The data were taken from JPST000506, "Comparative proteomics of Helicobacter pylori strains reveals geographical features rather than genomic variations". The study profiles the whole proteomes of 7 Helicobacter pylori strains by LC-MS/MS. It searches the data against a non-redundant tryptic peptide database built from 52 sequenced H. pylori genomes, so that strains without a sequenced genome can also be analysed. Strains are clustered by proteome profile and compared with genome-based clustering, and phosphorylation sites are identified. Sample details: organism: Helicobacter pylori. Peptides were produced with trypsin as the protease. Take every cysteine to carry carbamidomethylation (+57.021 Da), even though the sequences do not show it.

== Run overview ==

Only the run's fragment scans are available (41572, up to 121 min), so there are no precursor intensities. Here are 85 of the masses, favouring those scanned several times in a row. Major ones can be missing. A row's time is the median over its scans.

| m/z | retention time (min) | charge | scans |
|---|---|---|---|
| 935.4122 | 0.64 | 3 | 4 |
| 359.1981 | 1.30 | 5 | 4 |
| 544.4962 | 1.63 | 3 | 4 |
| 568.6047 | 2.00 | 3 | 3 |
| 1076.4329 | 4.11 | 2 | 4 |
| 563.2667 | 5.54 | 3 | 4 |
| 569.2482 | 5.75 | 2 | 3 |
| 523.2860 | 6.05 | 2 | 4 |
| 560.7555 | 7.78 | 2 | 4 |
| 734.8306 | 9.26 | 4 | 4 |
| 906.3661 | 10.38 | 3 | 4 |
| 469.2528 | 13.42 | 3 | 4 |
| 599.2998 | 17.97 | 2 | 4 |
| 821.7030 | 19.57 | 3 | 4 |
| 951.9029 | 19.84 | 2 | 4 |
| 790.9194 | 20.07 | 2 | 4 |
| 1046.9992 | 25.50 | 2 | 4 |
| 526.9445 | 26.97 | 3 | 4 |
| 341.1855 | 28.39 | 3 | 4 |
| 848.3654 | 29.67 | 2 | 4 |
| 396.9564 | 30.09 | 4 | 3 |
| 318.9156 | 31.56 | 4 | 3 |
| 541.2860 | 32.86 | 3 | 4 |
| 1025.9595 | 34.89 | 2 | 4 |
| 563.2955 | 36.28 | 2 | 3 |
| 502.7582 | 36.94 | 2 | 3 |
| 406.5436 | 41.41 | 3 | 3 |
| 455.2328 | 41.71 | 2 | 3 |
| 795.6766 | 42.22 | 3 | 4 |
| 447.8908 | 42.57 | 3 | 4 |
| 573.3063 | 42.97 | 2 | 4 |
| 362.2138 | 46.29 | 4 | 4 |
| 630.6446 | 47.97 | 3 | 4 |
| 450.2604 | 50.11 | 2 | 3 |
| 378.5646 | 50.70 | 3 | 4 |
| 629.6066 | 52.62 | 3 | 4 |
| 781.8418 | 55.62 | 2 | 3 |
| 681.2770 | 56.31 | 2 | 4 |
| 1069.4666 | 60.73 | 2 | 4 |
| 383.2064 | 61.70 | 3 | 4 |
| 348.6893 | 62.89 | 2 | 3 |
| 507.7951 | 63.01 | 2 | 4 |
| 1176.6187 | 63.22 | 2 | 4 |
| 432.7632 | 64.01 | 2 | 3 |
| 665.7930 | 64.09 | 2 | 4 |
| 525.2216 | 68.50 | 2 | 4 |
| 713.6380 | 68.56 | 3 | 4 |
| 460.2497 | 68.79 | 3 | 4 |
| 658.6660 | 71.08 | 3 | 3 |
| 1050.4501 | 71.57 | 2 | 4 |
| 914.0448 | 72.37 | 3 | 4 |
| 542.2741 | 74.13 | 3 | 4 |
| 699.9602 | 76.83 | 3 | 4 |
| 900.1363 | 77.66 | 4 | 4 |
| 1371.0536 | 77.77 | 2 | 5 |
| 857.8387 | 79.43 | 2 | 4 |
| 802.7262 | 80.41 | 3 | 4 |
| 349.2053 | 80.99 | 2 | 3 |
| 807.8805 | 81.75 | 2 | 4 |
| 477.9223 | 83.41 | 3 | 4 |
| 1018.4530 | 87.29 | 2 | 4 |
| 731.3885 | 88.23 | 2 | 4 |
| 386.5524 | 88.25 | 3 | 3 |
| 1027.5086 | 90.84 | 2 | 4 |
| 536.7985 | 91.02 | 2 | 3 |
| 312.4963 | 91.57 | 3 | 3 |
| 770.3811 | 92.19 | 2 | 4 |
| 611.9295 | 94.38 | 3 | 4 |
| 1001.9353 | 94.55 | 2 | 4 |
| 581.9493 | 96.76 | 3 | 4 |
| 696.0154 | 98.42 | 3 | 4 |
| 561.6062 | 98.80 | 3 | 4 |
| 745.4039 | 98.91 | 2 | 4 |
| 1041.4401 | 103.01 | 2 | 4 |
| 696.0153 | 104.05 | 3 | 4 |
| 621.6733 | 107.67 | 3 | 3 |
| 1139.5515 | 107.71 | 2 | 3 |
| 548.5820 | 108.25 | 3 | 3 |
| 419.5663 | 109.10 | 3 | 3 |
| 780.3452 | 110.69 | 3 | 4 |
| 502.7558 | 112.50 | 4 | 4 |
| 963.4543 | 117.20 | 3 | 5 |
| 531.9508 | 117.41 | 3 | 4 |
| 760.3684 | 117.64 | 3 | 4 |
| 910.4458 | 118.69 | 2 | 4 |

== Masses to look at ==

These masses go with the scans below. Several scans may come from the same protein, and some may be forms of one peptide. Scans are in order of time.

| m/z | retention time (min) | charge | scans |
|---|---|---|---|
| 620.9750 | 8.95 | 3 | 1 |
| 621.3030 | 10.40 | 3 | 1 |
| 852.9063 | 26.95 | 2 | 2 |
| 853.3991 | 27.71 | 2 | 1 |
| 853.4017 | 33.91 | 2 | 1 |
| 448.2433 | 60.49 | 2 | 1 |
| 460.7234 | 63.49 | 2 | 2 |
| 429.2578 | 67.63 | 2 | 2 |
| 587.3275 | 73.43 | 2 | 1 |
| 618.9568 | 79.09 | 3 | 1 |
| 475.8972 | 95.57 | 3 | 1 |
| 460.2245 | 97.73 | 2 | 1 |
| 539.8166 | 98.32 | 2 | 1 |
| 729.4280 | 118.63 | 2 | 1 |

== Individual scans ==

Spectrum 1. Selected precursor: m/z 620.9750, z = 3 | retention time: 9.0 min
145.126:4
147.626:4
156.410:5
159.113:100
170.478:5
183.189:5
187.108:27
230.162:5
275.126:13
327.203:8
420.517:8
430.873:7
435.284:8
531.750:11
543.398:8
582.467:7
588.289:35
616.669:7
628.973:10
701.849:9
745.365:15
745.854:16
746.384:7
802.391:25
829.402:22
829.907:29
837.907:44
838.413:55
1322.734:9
Peptide call: SVANSNIINGNNTACRR
Match probability: 0.90
Ions assigned:
145.126:4 [n/a]
147.626:4 [n/a]
156.410:5 [n/a]
159.113:100 [a2]
170.478:5 [n/a]
183.189:5 [n/a]
187.108:27 [b2]
230.162:5 [n/a]
275.126:13 [n/a]
327.203:8 [n/a]
420.517:8 [n/a]
430.873:7 [n/a]
435.284:8 [n/a]
531.750:11 [y9²⁺]
543.398:8 [n/a]
582.467:7 [n/a]
588.289:35 [y10²⁺]
616.669:7 [n/a]
628.973:10 [n/a]
701.849:9 [y12²⁺]
745.365:15 [y13²⁺]
745.854:16 [n/a]
746.384:7 [n/a]
802.391:25 [y14²⁺]
829.402:22 [y15-NH3²⁺]
829.907:29 [y15-NH3²⁺ isotope]
837.907:44 [y15²⁺]
838.413:55 [y15²⁺ isotope]
1322.734:9 [n/a]

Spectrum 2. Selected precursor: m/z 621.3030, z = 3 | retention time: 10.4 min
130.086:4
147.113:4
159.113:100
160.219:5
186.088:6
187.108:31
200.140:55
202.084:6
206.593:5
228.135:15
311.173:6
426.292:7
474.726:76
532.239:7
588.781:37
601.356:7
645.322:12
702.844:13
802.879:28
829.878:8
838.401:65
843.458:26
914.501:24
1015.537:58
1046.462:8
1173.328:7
Against scan 1, this peptide measures about 0.98 Da heavier. Recurring here: that scan's b2. Shifted by that mass, divided by the ion's charge: scan 1's y9²⁺ to 532.239, y10²⁺ to 588.781, y14²⁺ to 802.879, y15²⁺ to 838.401.
Peptide call: SVANSNIIN(+0.98)GNNTACRR
Match probability: 0.85
Ions assigned:
130.086:4 [n/a]
147.113:4 [n/a]
159.113:100 [a2]
160.219:5 [n/a]
186.088:6 [AN internal]
187.108:31 [b2]
200.140:55 [NI-CO internal]
202.084:6 [NS internal]
206.593:5 [n/a]
228.135:15 [NI internal]
311.173:6 [n/a]
426.292:7 [n/a]
474.726:76 [y8²⁺]
532.239:7 [y9²⁺]
588.781:37 [y10²⁺]
601.356:7 [n/a]
645.322:12 [y11²⁺]
702.844:13 [n/a]
802.879:28 [y14²⁺]
829.878:8 [n/a]
838.401:65 [y15²⁺]
843.458:26 [n/a]
914.501:24 [n/a]
1015.537:58 [n/a]
1046.462:8 [n/a]
1173.328:7 [n/a]

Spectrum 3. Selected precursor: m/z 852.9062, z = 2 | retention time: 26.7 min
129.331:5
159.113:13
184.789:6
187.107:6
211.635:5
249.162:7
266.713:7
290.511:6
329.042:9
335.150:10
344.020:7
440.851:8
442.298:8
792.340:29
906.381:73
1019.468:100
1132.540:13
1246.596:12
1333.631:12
Peptide call: SVANSNIINGNNTACR
Match probability: 0.99
Ions assigned:
129.331:5 [n/a]
159.113:13 [a2]
184.789:6 [n/a]
187.107:6 [b2]
211.635:5 [n/a]
249.162:7 [n/a]
266.713:7 [n/a]
290.511:6 [n/a]
329.042:9 [n/a]
335.150:10 [y2]
344.020:7 [n/a]
440.851:8 [n/a]
442.298:8 [n/a]
792.340:29 [y7]
906.381:73 [y8]
1019.468:100 [y9]
1132.540:13 [y10]
1246.596:12 [y11]
1333.631:12 [y12]

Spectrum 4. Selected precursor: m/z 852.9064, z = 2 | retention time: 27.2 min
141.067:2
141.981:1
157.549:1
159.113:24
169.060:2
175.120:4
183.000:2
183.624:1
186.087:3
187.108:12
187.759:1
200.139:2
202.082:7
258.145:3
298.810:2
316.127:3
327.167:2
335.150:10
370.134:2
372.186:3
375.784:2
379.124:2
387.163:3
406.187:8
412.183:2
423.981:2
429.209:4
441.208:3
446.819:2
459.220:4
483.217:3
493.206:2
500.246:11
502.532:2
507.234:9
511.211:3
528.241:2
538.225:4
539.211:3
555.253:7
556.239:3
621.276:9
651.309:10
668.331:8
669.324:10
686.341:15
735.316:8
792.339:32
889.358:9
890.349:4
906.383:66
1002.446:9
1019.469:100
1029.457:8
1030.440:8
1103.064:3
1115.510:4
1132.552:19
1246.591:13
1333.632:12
Same precursor as scan 3. The peaks in common include scan 3's b2, y2, y7, y8, y9, y10, y11 and y12.
Peptide call: SVANSNIINGNNTACR
Match probability: 0.99
Ions assigned:
141.067:2 [n/a]
141.981:1 [n/a]
157.549:1 [n/a]
159.113:24 [a2]
169.060:2 [n/a]
175.120:4 [y1]
183.000:2 [n/a]
183.624:1 [n/a]
186.087:3 [AN internal]
187.108:12 [b2]
187.759:1 [n/a]
200.139:2 [n/a]
202.082:7 [NS internal]
258.145:3 [b3]
298.810:2 [n/a]
316.127:3 [NSN internal]
327.167:2 [n/a]
335.150:10 [y2]
370.134:2 [n/a]
372.186:3 [b4]
375.784:2 [n/a]
379.124:2 [n/a]
387.163:3 [ANSN internal]
406.187:8 [y3]
412.183:2 [n/a]
423.981:2 [n/a]
429.209:4 [NSNI internal]
441.208:3 [b5-H2O]
446.819:2 [n/a]
459.220:4 [b5]
483.217:3 [n/a]
493.206:2 [n/a]
500.246:11 [n/a]
502.532:2 [n/a]
507.234:9 [y4]
511.211:3 [n/a]
528.241:2 [n/a]
538.225:4 [n/a]
539.211:3 [n/a]
555.253:7 [b6-H2O]
556.239:3 [b6-NH3]
621.276:9 [y5]
651.309:10 [n/a]
668.331:8 [b7-H2O]
669.324:10 [b7-NH3]
686.341:15 [b7]
735.316:8 [y6]
792.339:32 [y7]
889.358:9 [y8-NH3]
890.349:4 [n/a]
906.383:66 [y8]
1002.446:9 [y9-NH3]
1019.469:100 [y9]
1029.457:8 [n/a]
1030.440:8 [n/a]
1103.064:3 [n/a]
1115.510:4 [n/a]
1132.552:19 [y10]
1246.591:13 [y11]
1333.632:12 [y12]

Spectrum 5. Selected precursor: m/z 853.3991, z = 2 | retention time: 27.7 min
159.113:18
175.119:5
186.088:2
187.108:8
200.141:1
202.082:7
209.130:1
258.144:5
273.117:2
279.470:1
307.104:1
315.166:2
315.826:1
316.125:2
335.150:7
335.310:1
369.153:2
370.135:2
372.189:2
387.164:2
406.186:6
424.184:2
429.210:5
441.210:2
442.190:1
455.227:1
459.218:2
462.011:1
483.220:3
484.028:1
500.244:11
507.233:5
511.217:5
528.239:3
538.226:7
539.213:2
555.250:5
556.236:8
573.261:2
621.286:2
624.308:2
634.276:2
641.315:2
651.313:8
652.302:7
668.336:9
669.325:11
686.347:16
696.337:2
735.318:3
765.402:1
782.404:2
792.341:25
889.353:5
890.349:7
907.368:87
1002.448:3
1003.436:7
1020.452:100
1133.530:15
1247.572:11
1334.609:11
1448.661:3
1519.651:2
Against scan 4, this peptide measures about 0.99 Da heavier. The peaks in common include that scan's b5, b7, y1, y2, y3, y4, y6 and y7. Moved by the same mass: that scan's y8 to 907.368, y9 to 1020.452, y10 to 1133.530, y11 to 1247.572, y12 to 1334.609.
Peptide call: SVANSNIIN(+0.98)GNNTACR
Match probability: 0.99
Ions assigned:
159.113:18 [a2]
175.119:5 [y1]
186.088:2 [AN internal]
187.108:8 [b2]
200.141:1 [n/a]
202.082:7 [NS internal]
209.130:1 [n/a]
258.144:5 [b3]
273.117:2 [ANS internal]
279.470:1 [n/a]
307.104:1 [n/a]
315.166:2 [SNI internal]
315.826:1 [n/a]
316.125:2 [NSN internal]
335.150:7 [y2]
335.310:1 [n/a]
369.153:2 [n/a]
370.135:2 [n/a]
372.189:2 [b4]
387.164:2 [ANSN internal]
406.186:6 [y3]
424.184:2 [n/a]
429.210:5 [NSNI internal]
441.210:2 [b5-H2O]
442.190:1 [b5-NH3]
455.227:1 [n/a]
459.218:2 [b5]
462.011:1 [n/a]
483.220:3 [n/a]
484.028:1 [n/a]
500.244:11 [n/a]
507.233:5 [y4]
511.217:5 [n/a]
528.239:3 [n/a]
538.226:7 [n/a]
539.213:2 [n/a]
555.250:5 [b6-H2O]
556.236:8 [b6-NH3]
573.261:2 [b6]
621.286:2 [n/a]
624.308:2 [n/a]
634.276:2 [n/a]
641.315:2 [n/a]
651.313:8 [n/a]
652.302:7 [n/a]
668.336:9 [b7-H2O]
669.325:11 [b7-NH3]
686.347:16 [b7]
696.337:2 [n/a]
735.318:3 [y6]
765.402:1 [n/a]
782.404:2 [b8-NH3]
792.341:25 [y7]
889.353:5 [y8-H2O]
890.349:7 [y8-NH3]
907.368:87 [y8]
1002.448:3 [y9-H2O]
1003.436:7 [y9-NH3]
1020.452:100 [y9]
1133.530:15 [y10]
1247.572:11 [y11]
1334.609:11 [y12]
1448.661:3 [y13]
1519.651:2 [n/a]

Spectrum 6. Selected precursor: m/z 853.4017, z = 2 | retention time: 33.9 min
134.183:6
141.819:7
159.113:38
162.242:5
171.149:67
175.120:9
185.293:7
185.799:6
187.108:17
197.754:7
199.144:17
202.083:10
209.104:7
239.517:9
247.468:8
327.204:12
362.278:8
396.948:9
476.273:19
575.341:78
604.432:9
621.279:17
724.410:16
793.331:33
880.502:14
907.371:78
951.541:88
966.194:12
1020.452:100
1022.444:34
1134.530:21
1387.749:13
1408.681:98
Same precursor as scan 5, but 6 min later. A modification may sit on another residue here, which would move the fragments between the two sites. The peaks in common include that scan's b2, y1, y8 and y9.
Peptide call: SVANSNIINGN(+0.98)NTACR
Match probability: 0.85
Ions assigned:
134.183:6 [n/a]
141.819:7 [n/a]
159.113:38 [a2]
162.242:5 [n/a]
171.149:67 [n/a]
175.120:9 [y1]
185.293:7 [n/a]
185.799:6 [n/a]
187.108:17 [b2]
197.754:7 [n/a]
199.144:17 [n/a]
202.083:10 [n/a]
209.104:7 [n/a]
239.517:9 [n/a]
247.468:8 [n/a]
327.204:12 [n/a]
362.278:8 [n/a]
396.948:9 [n/a]
476.273:19 [n/a]
575.341:78 [n/a]
604.432:9 [n/a]
621.279:17 [y5]
724.410:16 [n/a]
793.331:33 [y7]
880.502:14 [n/a]
907.371:78 [y8]
951.541:88 [n/a]
966.194:12 [n/a]
1020.452:100 [y9]
1022.444:34 [n/a]
1134.530:21 [n/a]
1387.749:13 [n/a]
1408.681:98 [n/a]

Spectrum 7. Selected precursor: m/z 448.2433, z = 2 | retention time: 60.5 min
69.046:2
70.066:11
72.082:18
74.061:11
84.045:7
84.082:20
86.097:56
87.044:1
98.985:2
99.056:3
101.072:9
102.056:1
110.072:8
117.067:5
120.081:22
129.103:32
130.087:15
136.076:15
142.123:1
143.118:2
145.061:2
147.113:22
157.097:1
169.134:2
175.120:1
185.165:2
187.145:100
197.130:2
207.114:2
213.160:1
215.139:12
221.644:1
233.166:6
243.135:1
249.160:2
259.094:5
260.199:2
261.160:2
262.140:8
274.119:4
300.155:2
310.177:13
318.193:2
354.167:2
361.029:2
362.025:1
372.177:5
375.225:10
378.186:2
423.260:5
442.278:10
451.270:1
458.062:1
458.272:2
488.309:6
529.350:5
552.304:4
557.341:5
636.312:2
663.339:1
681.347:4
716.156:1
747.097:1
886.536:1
Peptide call: TLEELYK
Match probability: 0.99
Ions assigned:
69.046:2 [n/a]
70.066:11 [n/a]
72.082:18 [n/a]
74.061:11 [a1]
84.045:7 [imm. E-H2O]
84.082:20 [imm. K-NH3]
86.097:56 [imm. L/I]
87.044:1 [n/a]
98.985:2 [n/a]
99.056:3 [n/a]
101.072:9 [n/a]
102.056:1 [imm. E]
110.072:8 [n/a]
117.067:5 [n/a]
120.081:22 [n/a]
129.103:32 [y1-H2O]
130.087:15 [y1-NH3]
136.076:15 [imm. Y]
142.123:1 [n/a]
143.118:2 [n/a]
145.061:2 [n/a]
147.113:22 [y1]
157.097:1 [n/a]
169.134:2 [n/a]
175.120:1 [n/a]
185.165:2 [n/a]
187.145:100 [a2]
197.130:2 [b2-H2O]
207.114:2 [n/a]
213.160:1 [n/a]
215.139:12 [b2]
221.644:1 [n/a]
233.166:6 [n/a]
243.135:1 [LE internal]
249.160:2 [n/a]
259.094:5 [EE internal]
260.199:2 [n/a]
261.160:2 [n/a]
262.140:8 [n/a]
274.119:4 [n/a]
300.155:2 [n/a]
310.177:13 [y2]
318.193:2 [n/a]
354.167:2 [LEE-H2O internal]
361.029:2 [n/a]
362.025:1 [n/a]
372.177:5 [LEE internal]
375.225:10 [n/a]
378.186:2 [n/a]
423.260:5 [y3]
442.278:10 [n/a]
451.270:1 [n/a]
458.062:1 [n/a]
458.272:2 [n/a]
488.309:6 [n/a]
529.350:5 [n/a]
552.304:4 [y4]
557.341:5 [n/a]
636.312:2 [n/a]
663.339:1 [y5-H2O]
681.347:4 [y5]
716.156:1 [n/a]
747.097:1 [n/a]
886.536:1 [n/a]

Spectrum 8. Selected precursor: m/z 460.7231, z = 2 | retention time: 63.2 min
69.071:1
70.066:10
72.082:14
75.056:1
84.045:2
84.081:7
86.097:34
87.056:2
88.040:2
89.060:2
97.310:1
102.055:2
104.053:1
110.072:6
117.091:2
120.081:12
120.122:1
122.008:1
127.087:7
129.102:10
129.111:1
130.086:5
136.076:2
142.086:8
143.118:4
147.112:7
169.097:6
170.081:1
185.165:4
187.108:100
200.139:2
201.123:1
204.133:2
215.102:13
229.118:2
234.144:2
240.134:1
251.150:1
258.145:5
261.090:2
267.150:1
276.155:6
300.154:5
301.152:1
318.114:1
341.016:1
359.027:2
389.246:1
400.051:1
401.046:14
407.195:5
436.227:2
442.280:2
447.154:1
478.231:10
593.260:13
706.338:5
Peptide call: DVIDAMEK
Match probability: 0.99
Ions assigned:
69.071:1 [n/a]
70.066:10 [n/a]
72.082:14 [imm. V]
75.056:1 [n/a]
84.045:2 [imm. E-H2O]
84.081:7 [imm. K-NH3]
86.097:34 [imm. L/I]
87.056:2 [n/a]
88.040:2 [a1]
89.060:2 [n/a]
97.310:1 [n/a]
102.055:2 [imm. E]
104.053:1 [imm. M]
110.072:6 [n/a]
117.091:2 [n/a]
120.081:12 [n/a]
120.122:1 [n/a]
122.008:1 [n/a]
127.087:7 [n/a]
129.102:10 [y1-H2O]
129.111:1 [n/a]
130.086:5 [y1-NH3]
136.076:2 [n/a]
142.086:8 [n/a]
143.118:4 [n/a]
147.112:7 [y1]
169.097:6 [n/a]
170.081:1 [n/a]
185.165:4 [n/a]
187.108:100 [a2]
200.139:2 [n/a]
201.123:1 [ID-CO internal]
204.133:2 [n/a]
215.102:13 [b2]
229.118:2 [ID internal]
234.144:2 [n/a]
240.134:1 [n/a]
251.150:1 [n/a]
258.145:5 [y2-H2O]
261.090:2 [ME internal]
267.150:1 [n/a]
276.155:6 [y2]
300.154:5 [IDA internal]
301.152:1 [n/a]
318.114:1 [DAM internal]
341.016:1 [n/a]
359.027:2 [n/a]
389.246:1 [n/a]
400.051:1 [n/a]
401.046:14 [n/a]
407.195:5 [y3]
436.227:2 [n/a]
442.280:2 [n/a]
447.154:1 [DAME internal]
478.231:10 [y4]
593.260:13 [y5]
706.338:5 [y6]

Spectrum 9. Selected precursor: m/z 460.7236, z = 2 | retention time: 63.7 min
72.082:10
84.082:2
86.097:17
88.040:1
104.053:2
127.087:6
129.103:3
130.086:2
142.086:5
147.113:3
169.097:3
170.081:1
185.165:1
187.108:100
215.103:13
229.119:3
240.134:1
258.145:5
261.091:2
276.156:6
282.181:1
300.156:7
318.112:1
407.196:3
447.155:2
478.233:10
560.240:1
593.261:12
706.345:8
The same precursor as scan 8. The peaks in common include scan 8's b2, y1, y2, y3, y4, y5 and y6.
Peptide call: DVIDAMEK
Match probability: 0.99
Ions assigned:
72.082:10 [imm. V]
84.082:2 [imm. K-NH3]
86.097:17 [imm. L/I]
88.040:1 [a1]
104.053:2 [imm. M]
127.087:6 [n/a]
129.103:3 [y1-H2O]
130.086:2 [y1-NH3]
142.086:5 [n/a]
147.113:3 [y1]
169.097:3 [n/a]
170.081:1 [n/a]
185.165:1 [n/a]
187.108:100 [a2]
215.103:13 [b2]
229.119:3 [ID internal]
240.134:1 [n/a]
258.145:5 [y2-H2O]
261.091:2 [ME internal]
276.156:6 [y2]
282.181:1 [n/a]
300.156:7 [IDA internal]
318.112:1 [DAM internal]
407.196:3 [y3]
447.155:2 [DAME internal]
478.233:10 [y4]
560.240:1 [n/a]
593.261:12 [y5]
706.345:8 [y6]

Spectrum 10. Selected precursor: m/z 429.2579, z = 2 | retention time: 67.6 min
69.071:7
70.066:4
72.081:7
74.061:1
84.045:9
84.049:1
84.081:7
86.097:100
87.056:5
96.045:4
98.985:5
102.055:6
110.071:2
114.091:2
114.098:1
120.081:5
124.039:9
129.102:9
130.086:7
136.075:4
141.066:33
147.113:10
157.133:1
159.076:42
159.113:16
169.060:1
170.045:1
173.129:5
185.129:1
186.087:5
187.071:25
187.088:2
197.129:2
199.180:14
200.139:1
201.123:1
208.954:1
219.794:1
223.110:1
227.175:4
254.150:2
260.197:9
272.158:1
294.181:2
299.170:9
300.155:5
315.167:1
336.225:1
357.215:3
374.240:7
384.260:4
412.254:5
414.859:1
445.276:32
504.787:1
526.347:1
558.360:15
Peptide call: GEILANLK
Match probability: 0.99
Ions assigned:
69.071:7 [n/a]
70.066:4 [n/a]
72.081:7 [n/a]
74.061:1 [n/a]
84.045:9 [imm. E-H2O]
84.049:1 [n/a]
84.081:7 [imm. K-NH3]
86.097:100 [imm. L/I]
87.056:5 [imm. N]
96.045:4 [n/a]
98.985:5 [n/a]
102.055:6 [imm. E]
110.071:2 [n/a]
114.091:2 [n/a]
114.098:1 [n/a]
120.081:5 [n/a]
124.039:9 [n/a]
129.102:9 [y1-H2O]
130.086:7 [y1-NH3]
136.075:4 [n/a]
141.066:33 [n/a]
147.113:10 [y1]
157.133:1 [LA-CO internal]
159.076:42 [a2]
159.113:16 [n/a]
169.060:1 [b2-H2O]
170.045:1 [n/a]
173.129:5 [n/a]
185.129:1 [LA internal]
186.087:5 [AN internal]
187.071:25 [b2]
187.088:2 [n/a]
197.129:2 [n/a]
199.180:14 [IL-CO internal]
200.139:1 [n/a]
201.123:1 [n/a]
208.954:1 [n/a]
219.794:1 [n/a]
223.110:1 [n/a]
227.175:4 [IL internal]
254.150:2 [n/a]
260.197:9 [y2]
272.158:1 [a3]
294.181:2 [n/a]
299.170:9 [LAN internal]
300.155:5 [b3]
315.167:1 [n/a]
336.225:1 [y6²⁺]
357.215:3 [y3-NH3]
374.240:7 [y3]
384.260:4 [n/a]
412.254:5 [ILAN internal]
414.859:1 [n/a]
445.276:32 [y4]
504.787:1 [n/a]
526.347:1 [n/a]
558.360:15 [y5]

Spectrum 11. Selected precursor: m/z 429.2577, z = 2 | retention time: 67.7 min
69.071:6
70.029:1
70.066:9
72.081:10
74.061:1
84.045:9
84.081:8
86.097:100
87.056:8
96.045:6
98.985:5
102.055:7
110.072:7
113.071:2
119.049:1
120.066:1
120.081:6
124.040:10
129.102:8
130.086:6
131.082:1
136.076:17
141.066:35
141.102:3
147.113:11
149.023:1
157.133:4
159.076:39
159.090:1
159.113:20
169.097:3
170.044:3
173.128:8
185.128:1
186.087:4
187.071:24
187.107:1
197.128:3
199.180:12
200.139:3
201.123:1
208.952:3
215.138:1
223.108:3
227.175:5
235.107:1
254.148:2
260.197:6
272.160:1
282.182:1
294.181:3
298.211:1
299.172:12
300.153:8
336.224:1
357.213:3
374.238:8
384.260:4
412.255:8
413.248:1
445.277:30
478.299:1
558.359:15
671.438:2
Same precursor as scan 10 and at about the same time. Shared peaks include that scan's b2, b3, y1, y2, y3, y4, y5 and y6²⁺.
Peptide call: GEILANLK
Match probability: 0.99
Ions assigned:
69.071:6 [n/a]
70.029:1 [n/a]
70.066:9 [n/a]
72.081:10 [n/a]
74.061:1 [n/a]
84.045:9 [imm. E-H2O]
84.081:8 [imm. K-NH3]
86.097:100 [imm. L/I]
87.056:8 [imm. N]
96.045:6 [n/a]
98.985:5 [n/a]
102.055:7 [imm. E]
110.072:7 [n/a]
113.071:2 [n/a]
119.049:1 [n/a]
120.066:1 [n/a]
120.081:6 [n/a]
124.040:10 [n/a]
129.102:8 [y1-H2O]
130.086:6 [y1-NH3]
131.082:1 [n/a]
136.076:17 [n/a]
141.066:35 [n/a]
141.102:3 [n/a]
147.113:11 [y1]
149.023:1 [n/a]
157.133:4 [LA-CO internal]
159.076:39 [a2]
159.090:1 [n/a]
159.113:20 [n/a]
169.097:3 [n/a]
170.044:3 [n/a]
173.128:8 [n/a]
185.128:1 [LA internal]
186.087:4 [AN internal]
187.071:24 [b2]
187.107:1 [n/a]
197.128:3 [n/a]
199.180:12 [IL-CO internal]
200.139:3 [n/a]
201.123:1 [n/a]
208.952:3 [n/a]
215.138:1 [n/a]
223.108:3 [n/a]
227.175:5 [IL internal]
235.107:1 [n/a]
254.148:2 [n/a]
260.197:6 [y2]
272.160:1 [a3]
282.182:1 [n/a]
294.181:3 [n/a]
298.211:1 [ILA internal]
299.172:12 [LAN internal]
300.153:8 [b3]
336.224:1 [y6²⁺]
357.213:3 [y3-NH3]
374.238:8 [y3]
384.260:4 [n/a]
412.255:8 [ILAN internal]
413.248:1 [n/a]
445.277:30 [y4]
478.299:1 [n/a]
558.359:15 [y5]
671.438:2 [y6]

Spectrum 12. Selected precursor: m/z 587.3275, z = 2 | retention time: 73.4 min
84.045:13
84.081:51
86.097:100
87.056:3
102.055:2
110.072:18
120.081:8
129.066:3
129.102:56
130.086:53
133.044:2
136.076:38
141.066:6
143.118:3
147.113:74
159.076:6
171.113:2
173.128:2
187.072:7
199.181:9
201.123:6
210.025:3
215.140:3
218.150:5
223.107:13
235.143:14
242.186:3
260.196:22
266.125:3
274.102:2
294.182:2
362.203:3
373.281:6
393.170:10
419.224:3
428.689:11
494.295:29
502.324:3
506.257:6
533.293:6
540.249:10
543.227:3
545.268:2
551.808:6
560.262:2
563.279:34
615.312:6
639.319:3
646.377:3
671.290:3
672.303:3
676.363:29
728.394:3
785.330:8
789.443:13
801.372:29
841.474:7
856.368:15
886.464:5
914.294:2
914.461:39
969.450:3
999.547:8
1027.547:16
Peptide call: ADSIREELLK
Match probability: 0.99
Ions assigned:
84.045:13 [imm. E-H2O]
84.081:51 [imm. K-NH3]
86.097:100 [imm. L/I]
87.056:3 [n/a]
102.055:2 [imm. E]
110.072:18 [n/a]
120.081:8 [n/a]
129.066:3 [n/a]
129.102:56 [y1-H2O]
130.086:53 [y1-NH3]
133.044:2 [n/a]
136.076:38 [n/a]
141.066:6 [n/a]
143.118:3 [n/a]
147.113:74 [y1]
159.076:6 [a2]
171.113:2 [n/a]
173.128:2 [SI-CO internal]
187.072:7 [b2]
199.181:9 [n/a]
201.123:6 [SI internal]
210.025:3 [n/a]
215.140:3 [n/a]
218.150:5 [n/a]
223.107:13 [n/a]
235.143:14 [n/a]
242.186:3 [y2-H2O]
260.196:22 [y2]
266.125:3 [n/a]
274.102:2 [b3]
294.182:2 [n/a]
362.203:3 [n/a]
373.281:6 [y3]
393.170:10 [n/a]
419.224:3 [n/a]
428.689:11 [n/a]
494.295:29 [y8²⁺]
502.324:3 [y4]
506.257:6 [n/a]
533.293:6 [n/a]
540.249:10 [n/a]
543.227:3 [n/a]
545.268:2 [n/a]
551.808:6 [y9²⁺]
560.262:2 [n/a]
563.279:34 [n/a]
615.312:6 [n/a]
639.319:3 [n/a]
646.377:3 [n/a]
671.290:3 [n/a]
672.303:3 [n/a]
676.363:29 [n/a]
728.394:3 [n/a]
785.330:8 [n/a]
789.443:13 [n/a]
801.372:29 [b7]
841.474:7 [n/a]
856.368:15 [n/a]
886.464:5 [a8]
914.294:2 [n/a]
914.461:39 [b8]
969.450:3 [n/a]
999.547:8 [a9]
1027.547:16 [b9]
Looks chimeric with: HQNYQNALILGSGGSAK [z=3] - 218.150 is y2, 266.125 is b2, 362.203 is y4, 419.224 is y5, 506.257 is y6, 543.227 is b4, 563.279 is y7, 671.290 is b5, 676.363 is y8, 785.330 is b6, 789.443 is y9, 856.368 is b7, 969.450 is b8

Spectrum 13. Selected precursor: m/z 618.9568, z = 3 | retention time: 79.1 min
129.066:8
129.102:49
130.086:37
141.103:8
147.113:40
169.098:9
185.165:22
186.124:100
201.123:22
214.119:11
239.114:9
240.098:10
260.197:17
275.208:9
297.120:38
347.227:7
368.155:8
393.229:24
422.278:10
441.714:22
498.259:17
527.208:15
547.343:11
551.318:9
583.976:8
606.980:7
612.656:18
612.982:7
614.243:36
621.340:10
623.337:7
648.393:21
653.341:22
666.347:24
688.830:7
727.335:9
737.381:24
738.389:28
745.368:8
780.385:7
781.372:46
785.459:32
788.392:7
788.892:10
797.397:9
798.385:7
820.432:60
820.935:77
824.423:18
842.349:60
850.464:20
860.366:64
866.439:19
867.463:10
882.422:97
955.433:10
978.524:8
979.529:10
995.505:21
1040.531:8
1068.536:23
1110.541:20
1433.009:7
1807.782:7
Peptide call: EGDKDSIDITDDEFKK
Match probability: 0.99
Ions assigned:
129.066:8 [n/a]
129.102:49 [y1-H2O]
130.086:37 [y1-NH3]
141.103:8 [n/a]
147.113:40 [y1]
169.098:9 [n/a]
185.165:22 [n/a]
186.124:100 [n/a]
201.123:22 [n/a]
214.119:11 [n/a]
239.114:9 [n/a]
240.098:10 [n/a]
260.197:17 [n/a]
275.208:9 [y2]
297.120:38 [n/a]
347.227:7 [n/a]
368.155:8 [n/a]
393.229:24 [n/a]
422.278:10 [y3]
441.714:22 [y7²⁺]
498.259:17 [y8²⁺]
527.208:15 [b5-H2O]
547.343:11 [n/a]
551.318:9 [y4]
583.976:8 [n/a]
606.980:7 [n/a]
612.656:18 [n/a]
612.982:7 [n/a]
614.243:36 [b6-H2O]
621.340:10 [n/a]
623.337:7 [n/a]
648.393:21 [n/a]
653.341:22 [n/a]
666.347:24 [y5]
688.830:7 [n/a]
727.335:9 [n/a]
737.381:24 [n/a]
738.389:28 [n/a]
745.368:8 [n/a]
780.385:7 [n/a]
781.372:46 [y6]
785.459:32 [n/a]
788.392:7 [n/a]
788.892:10 [n/a]
797.397:9 [n/a]
798.385:7 [n/a]
820.432:60 [n/a]
820.935:77 [n/a]
824.423:18 [n/a]
842.349:60 [b8-H2O]
850.464:20 [n/a]
860.366:64 [b8]
866.439:19 [n/a]
867.463:10 [n/a]
882.422:97 [y7]
955.433:10 [b9-H2O]
978.524:8 [n/a]
979.529:10 [n/a]
995.505:21 [y8]
1040.531:8 [n/a]
1068.536:23 [n/a]
1110.541:20 [y9]
1433.009:7 [n/a]
1807.782:7 [n/a]
Looks chimeric with: EQGAINYAELK [z=2] - 260.197 is y2, 623.337 is y5, 737.381 is y6, 850.464 is y7, 978.524 is y9

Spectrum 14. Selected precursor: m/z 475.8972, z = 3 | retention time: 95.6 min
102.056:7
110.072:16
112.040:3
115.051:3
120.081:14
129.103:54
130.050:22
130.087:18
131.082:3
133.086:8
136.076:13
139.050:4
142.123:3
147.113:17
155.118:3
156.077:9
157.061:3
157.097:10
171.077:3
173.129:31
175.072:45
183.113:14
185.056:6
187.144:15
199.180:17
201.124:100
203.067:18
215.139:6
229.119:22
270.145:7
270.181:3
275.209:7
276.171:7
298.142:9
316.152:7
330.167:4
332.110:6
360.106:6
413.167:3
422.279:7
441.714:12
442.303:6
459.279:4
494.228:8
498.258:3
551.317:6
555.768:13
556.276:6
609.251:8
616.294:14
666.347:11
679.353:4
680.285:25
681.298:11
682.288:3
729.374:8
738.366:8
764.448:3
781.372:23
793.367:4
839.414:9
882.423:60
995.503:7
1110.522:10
Relative to scan 13, this peptide measures about 429.18 Da lighter. The peaks in common include scan 13's y4, y5, y6, y7, y7²⁺, y8, y8²⁺ and y9.
Peptide call: DSIDITDDEFKK
Match probability: 0.99
Ions assigned:
102.056:7 [imm. E]
110.072:16 [n/a]
112.040:3 [n/a]
115.051:3 [n/a]
120.081:14 [imm. F]
129.103:54 [y1-H2O]
130.050:22 [n/a]
130.087:18 [y1-NH3]
131.082:3 [n/a]
133.086:8 [n/a]
136.076:13 [n/a]
139.050:4 [n/a]
142.123:3 [n/a]
147.113:17 [y1]
155.118:3 [n/a]
156.077:9 [n/a]
157.061:3 [n/a]
157.097:10 [n/a]
171.077:3 [n/a]
173.129:31 [n/a]
175.072:45 [a2]
183.113:14 [n/a]
185.056:6 [b2-H2O]
187.144:15 [n/a]
199.180:17 [n/a]
201.124:100 [n/a]
203.067:18 [b2]
215.139:6 [n/a]
229.119:22 [n/a]
270.145:7 [n/a]
270.181:3 [n/a]
275.209:7 [y2]
276.171:7 [n/a]
298.142:9 [b3-H2O]
316.152:7 [b3]
330.167:4 [DIT internal]
332.110:6 [TDD internal]
360.106:6 [DDE internal]
413.167:3 [b4-H2O]
422.279:7 [y3]
441.714:12 [y7²⁺]
442.303:6 [n/a]
459.279:4 [n/a]
494.228:8 [n/a]
498.258:3 [y8²⁺]
551.317:6 [y4]
555.768:13 [y9²⁺]
556.276:6 [n/a]
609.251:8 [n/a]
616.294:14 [n/a]
666.347:11 [y5]
679.353:4 [n/a]
680.285:25 [n/a]
681.298:11 [n/a]
682.288:3 [n/a]
729.374:8 [n/a]
738.366:8 [n/a]
764.448:3 [n/a]
781.372:23 [y6]
793.367:4 [n/a]
839.414:9 [n/a]
882.423:60 [y7]
995.503:7 [y8]
1110.522:10 [y9]

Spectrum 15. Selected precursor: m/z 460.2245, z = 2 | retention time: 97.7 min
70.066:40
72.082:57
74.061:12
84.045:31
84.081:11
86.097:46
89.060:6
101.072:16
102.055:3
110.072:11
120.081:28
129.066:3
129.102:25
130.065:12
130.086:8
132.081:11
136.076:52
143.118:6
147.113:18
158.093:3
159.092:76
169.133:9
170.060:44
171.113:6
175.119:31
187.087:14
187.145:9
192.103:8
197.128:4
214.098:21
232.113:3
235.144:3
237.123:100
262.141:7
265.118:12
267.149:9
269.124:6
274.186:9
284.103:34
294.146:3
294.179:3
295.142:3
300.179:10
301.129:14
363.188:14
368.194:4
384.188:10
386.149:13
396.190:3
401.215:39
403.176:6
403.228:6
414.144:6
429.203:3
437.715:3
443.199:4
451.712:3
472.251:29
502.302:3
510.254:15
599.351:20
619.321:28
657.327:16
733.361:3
Peptide call: WNFAPER
Match probability: 0.99
Ions assigned:
70.066:40 [imm. P]
72.082:57 [n/a]
74.061:12 [n/a]
84.045:31 [imm. E-H2O]
84.081:11 [n/a]
86.097:46 [n/a]
89.060:6 [n/a]
101.072:16 [n/a]
102.055:3 [imm. E]
110.072:11 [n/a]
120.081:28 [imm. F]
129.066:3 [n/a]
129.102:25 [n/a]
130.065:12 [n/a]
130.086:8 [n/a]
132.081:11 [n/a]
136.076:52 [n/a]
143.118:6 [n/a]
147.113:18 [n/a]
158.093:3 [y1-NH3]
159.092:76 [imm. W]
169.133:9 [n/a]
170.060:44 [n/a]
171.113:6 [n/a]
175.119:31 [y1]
187.087:14 [n/a]
187.145:9 [n/a]
192.103:8 [n/a]
197.128:4 [n/a]
214.098:21 [n/a]
232.113:3 [n/a]
235.144:3 [n/a]
237.123:100 [n/a]
262.141:7 [n/a]
265.118:12 [n/a]
267.149:9 [n/a]
269.124:6 [n/a]
274.186:9 [n/a]
284.103:34 [b2-NH3]
294.146:3 [n/a]
294.179:3 [n/a]
295.142:3 [n/a]
300.179:10 [n/a]
301.129:14 [b2]
363.188:14 [n/a]
368.194:4 [n/a]
384.188:10 [y3-NH3]
386.149:13 [n/a]
396.190:3 [n/a]
401.215:39 [y3]
403.176:6 [n/a]
403.228:6 [n/a]
414.144:6 [n/a]
429.203:3 [n/a]
437.715:3 [n/a]
443.199:4 [n/a]
451.712:3 [parent-NH3²⁺]
472.251:29 [y4]
502.302:3 [n/a]
510.254:15 [n/a]
599.351:20 [n/a]
619.321:28 [y5]
657.327:16 [n/a]
733.361:3 [y6]

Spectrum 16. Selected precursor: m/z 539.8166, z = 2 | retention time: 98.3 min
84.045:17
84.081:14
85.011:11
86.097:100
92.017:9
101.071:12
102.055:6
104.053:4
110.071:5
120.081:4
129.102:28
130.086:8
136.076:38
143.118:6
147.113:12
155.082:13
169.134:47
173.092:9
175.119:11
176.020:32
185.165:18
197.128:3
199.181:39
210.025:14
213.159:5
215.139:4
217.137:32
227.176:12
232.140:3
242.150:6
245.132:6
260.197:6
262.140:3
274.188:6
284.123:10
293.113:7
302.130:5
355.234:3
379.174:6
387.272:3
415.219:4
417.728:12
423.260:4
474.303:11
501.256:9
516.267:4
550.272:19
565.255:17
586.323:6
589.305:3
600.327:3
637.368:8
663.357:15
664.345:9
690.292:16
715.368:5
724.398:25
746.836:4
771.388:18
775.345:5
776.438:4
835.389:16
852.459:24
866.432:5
Peptide call: ILQSYSLVR
Match probability: 0.99
Ions assigned:
84.045:17 [imm. Q-NH3]
84.081:14 [n/a]
85.011:11 [n/a]
86.097:100 [imm. L/I]
92.017:9 [n/a]
101.071:12 [imm. Q]
102.055:6 [n/a]
104.053:4 [n/a]
110.071:5 [n/a]
120.081:4 [n/a]
129.102:28 [n/a]
130.086:8 [n/a]
136.076:38 [imm. Y]
143.118:6 [n/a]
147.113:12 [n/a]
155.082:13 [n/a]
169.134:47 [n/a]
173.092:9 [n/a]
175.119:11 [y1]
176.020:32 [n/a]
185.165:18 [n/a]
197.128:3 [n/a]
199.181:39 [a2]
210.025:14 [n/a]
213.159:5 [n/a]
215.139:4 [n/a]
217.137:32 [n/a]
227.176:12 [b2]
232.140:3 [n/a]
242.150:6 [n/a]
245.132:6 [n/a]
260.197:6 [n/a]
262.140:3 [n/a]
274.188:6 [y2]
284.123:10 [n/a]
293.113:7 [n/a]
302.130:5 [n/a]
355.234:3 [b3]
379.174:6 [n/a]
387.272:3 [y3]
415.219:4 [n/a]
417.728:12 [y7-H2O²⁺]
423.260:4 [n/a]
474.303:11 [y4]
501.256:9 [n/a]
516.267:4 [n/a]
550.272:19 [n/a]
565.255:17 [n/a]
586.323:6 [n/a]
589.305:3 [n/a]
600.327:3 [n/a]
637.368:8 [y5]
663.357:15 [n/a]
664.345:9 [n/a]
690.292:16 [n/a]
715.368:5 [n/a]
724.398:25 [y6]
746.836:4 [n/a]
771.388:18 [n/a]
775.345:5 [n/a]
776.438:4 [n/a]
835.389:16 [n/a]
852.459:24 [y7]
866.432:5 [n/a]
Looks chimeric with: ATEILGGNFR [z=2] - 173.092 is b2, 415.219 is b4, 550.272 is y5, 663.357 is y6, 776.438 is y7

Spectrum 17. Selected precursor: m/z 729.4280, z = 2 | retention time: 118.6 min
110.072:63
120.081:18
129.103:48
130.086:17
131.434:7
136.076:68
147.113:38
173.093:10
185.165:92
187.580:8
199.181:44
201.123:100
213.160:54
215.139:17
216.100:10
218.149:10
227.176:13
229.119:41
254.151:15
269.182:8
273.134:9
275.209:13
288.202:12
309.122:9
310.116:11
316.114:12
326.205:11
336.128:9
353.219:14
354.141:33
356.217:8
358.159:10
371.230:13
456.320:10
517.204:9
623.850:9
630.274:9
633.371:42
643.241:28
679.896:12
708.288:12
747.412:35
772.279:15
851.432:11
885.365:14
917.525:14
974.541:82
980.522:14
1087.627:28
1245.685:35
Peptide call: VLGTLGGINPNFKK
Match probability: 0.99
Ions assigned:
110.072:63 [n/a]
120.081:18 [imm. F]
129.103:48 [y1-H2O]
130.086:17 [y1-NH3]
131.434:7 [n/a]
136.076:68 [n/a]
147.113:38 [y1]
173.093:10 [n/a]
185.165:92 [a2]
187.580:8 [n/a]
199.181:44 [n/a]
201.123:100 [n/a]
213.160:54 [b2]
215.139:17 [TL internal]
216.100:10 [n/a]
218.149:10 [n/a]
227.176:13 [n/a]
229.119:41 [n/a]
254.151:15 [n/a]
269.182:8 [n/a]
273.134:9 [n/a]
275.209:13 [y2]
288.202:12 [n/a]
309.122:9 [n/a]
310.116:11 [n/a]
316.114:12 [n/a]
326.205:11 [n/a]
336.128:9 [n/a]
353.219:14 [b4-H2O]
354.141:33 [n/a]
356.217:8 [n/a]
358.159:10 [n/a]
371.230:13 [b4]
456.320:10 [n/a]
517.204:9 [n/a]
623.850:9 [n/a]
630.274:9 [n/a]
633.371:42 [y5]
643.241:28 [n/a]
679.896:12 [y13²⁺]
708.288:12 [n/a]
747.412:35 [y6]
772.279:15 [n/a]
851.432:11 [n/a]
885.365:14 [n/a]
917.525:14 [y8]
974.541:82 [y9]
980.522:14 [n/a]
1087.627:28 [y10]
1245.685:35 [y12]

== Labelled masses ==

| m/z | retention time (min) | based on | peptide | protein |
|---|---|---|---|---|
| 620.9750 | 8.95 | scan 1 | SVANSNIINGNNTACRR | Jhp915 (A7YMC3) |
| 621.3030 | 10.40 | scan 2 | SVANSNIIN(+0.98)GNNTACRR | Jhp915 (A7YMC3) |
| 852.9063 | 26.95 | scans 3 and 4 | SVANSNIINGNNTACR | Jhp915 (A7YMC3) |
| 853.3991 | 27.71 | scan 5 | SVANSNIIN(+0.98)GNNTACR | Jhp915 (A7YMC3) |
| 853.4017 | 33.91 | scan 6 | SVANSNIINGN(+0.98)NTACR | Jhp915 (A7YMC3) |
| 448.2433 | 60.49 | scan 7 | TLEELYK | Methyltransferase (A0AAX0RIU9) |
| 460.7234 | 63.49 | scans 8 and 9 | DVIDAMEK | Jhp915 (A7YMC3) |
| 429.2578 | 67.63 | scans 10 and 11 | GEILANLK | cysS |
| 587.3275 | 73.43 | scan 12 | ADSIREELLK | cysS |
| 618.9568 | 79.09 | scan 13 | EGDKDSIDITDDEFKK | Methyltransferase (A0AAX0RIU9) |
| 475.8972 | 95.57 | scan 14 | DSIDITDDEFKK | Methyltransferase (A0AAX0RIU9) |
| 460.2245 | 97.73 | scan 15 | WNFAPER | Methyltransferase (A0AAX0RIU9) |
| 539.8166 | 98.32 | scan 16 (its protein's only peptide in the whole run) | ILQSYSLVR | Glycosyltransferase RgtA/B/C/D-like domain-containing protein (A0ABD6QYN6) (rests on one peptide) |
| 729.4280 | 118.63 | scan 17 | VLGTLGGINPNFKK | cysS |

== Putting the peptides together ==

- Scans 1, 2, 3, 4, 5, 6, 8 and 9: 3 peptides of Jhp915 (A7YMC3). These scans cover residues 158-174 and 196-203 of its 274 residues.
- Scans 7, 13, 14 and 15: 4 peptides of Methyltransferase (BB432_03735, A0AAX0RIU9). These scans cover residues 63-69, 266-281 and 287-293 of its 372 residues.
- Scans 10, 11, 12 and 17: 3 peptides of Cysteine--tRNA ligase (cysS, P41259). These scans cover residues 329-342, 383-390 and 438-447 of its 465 residues.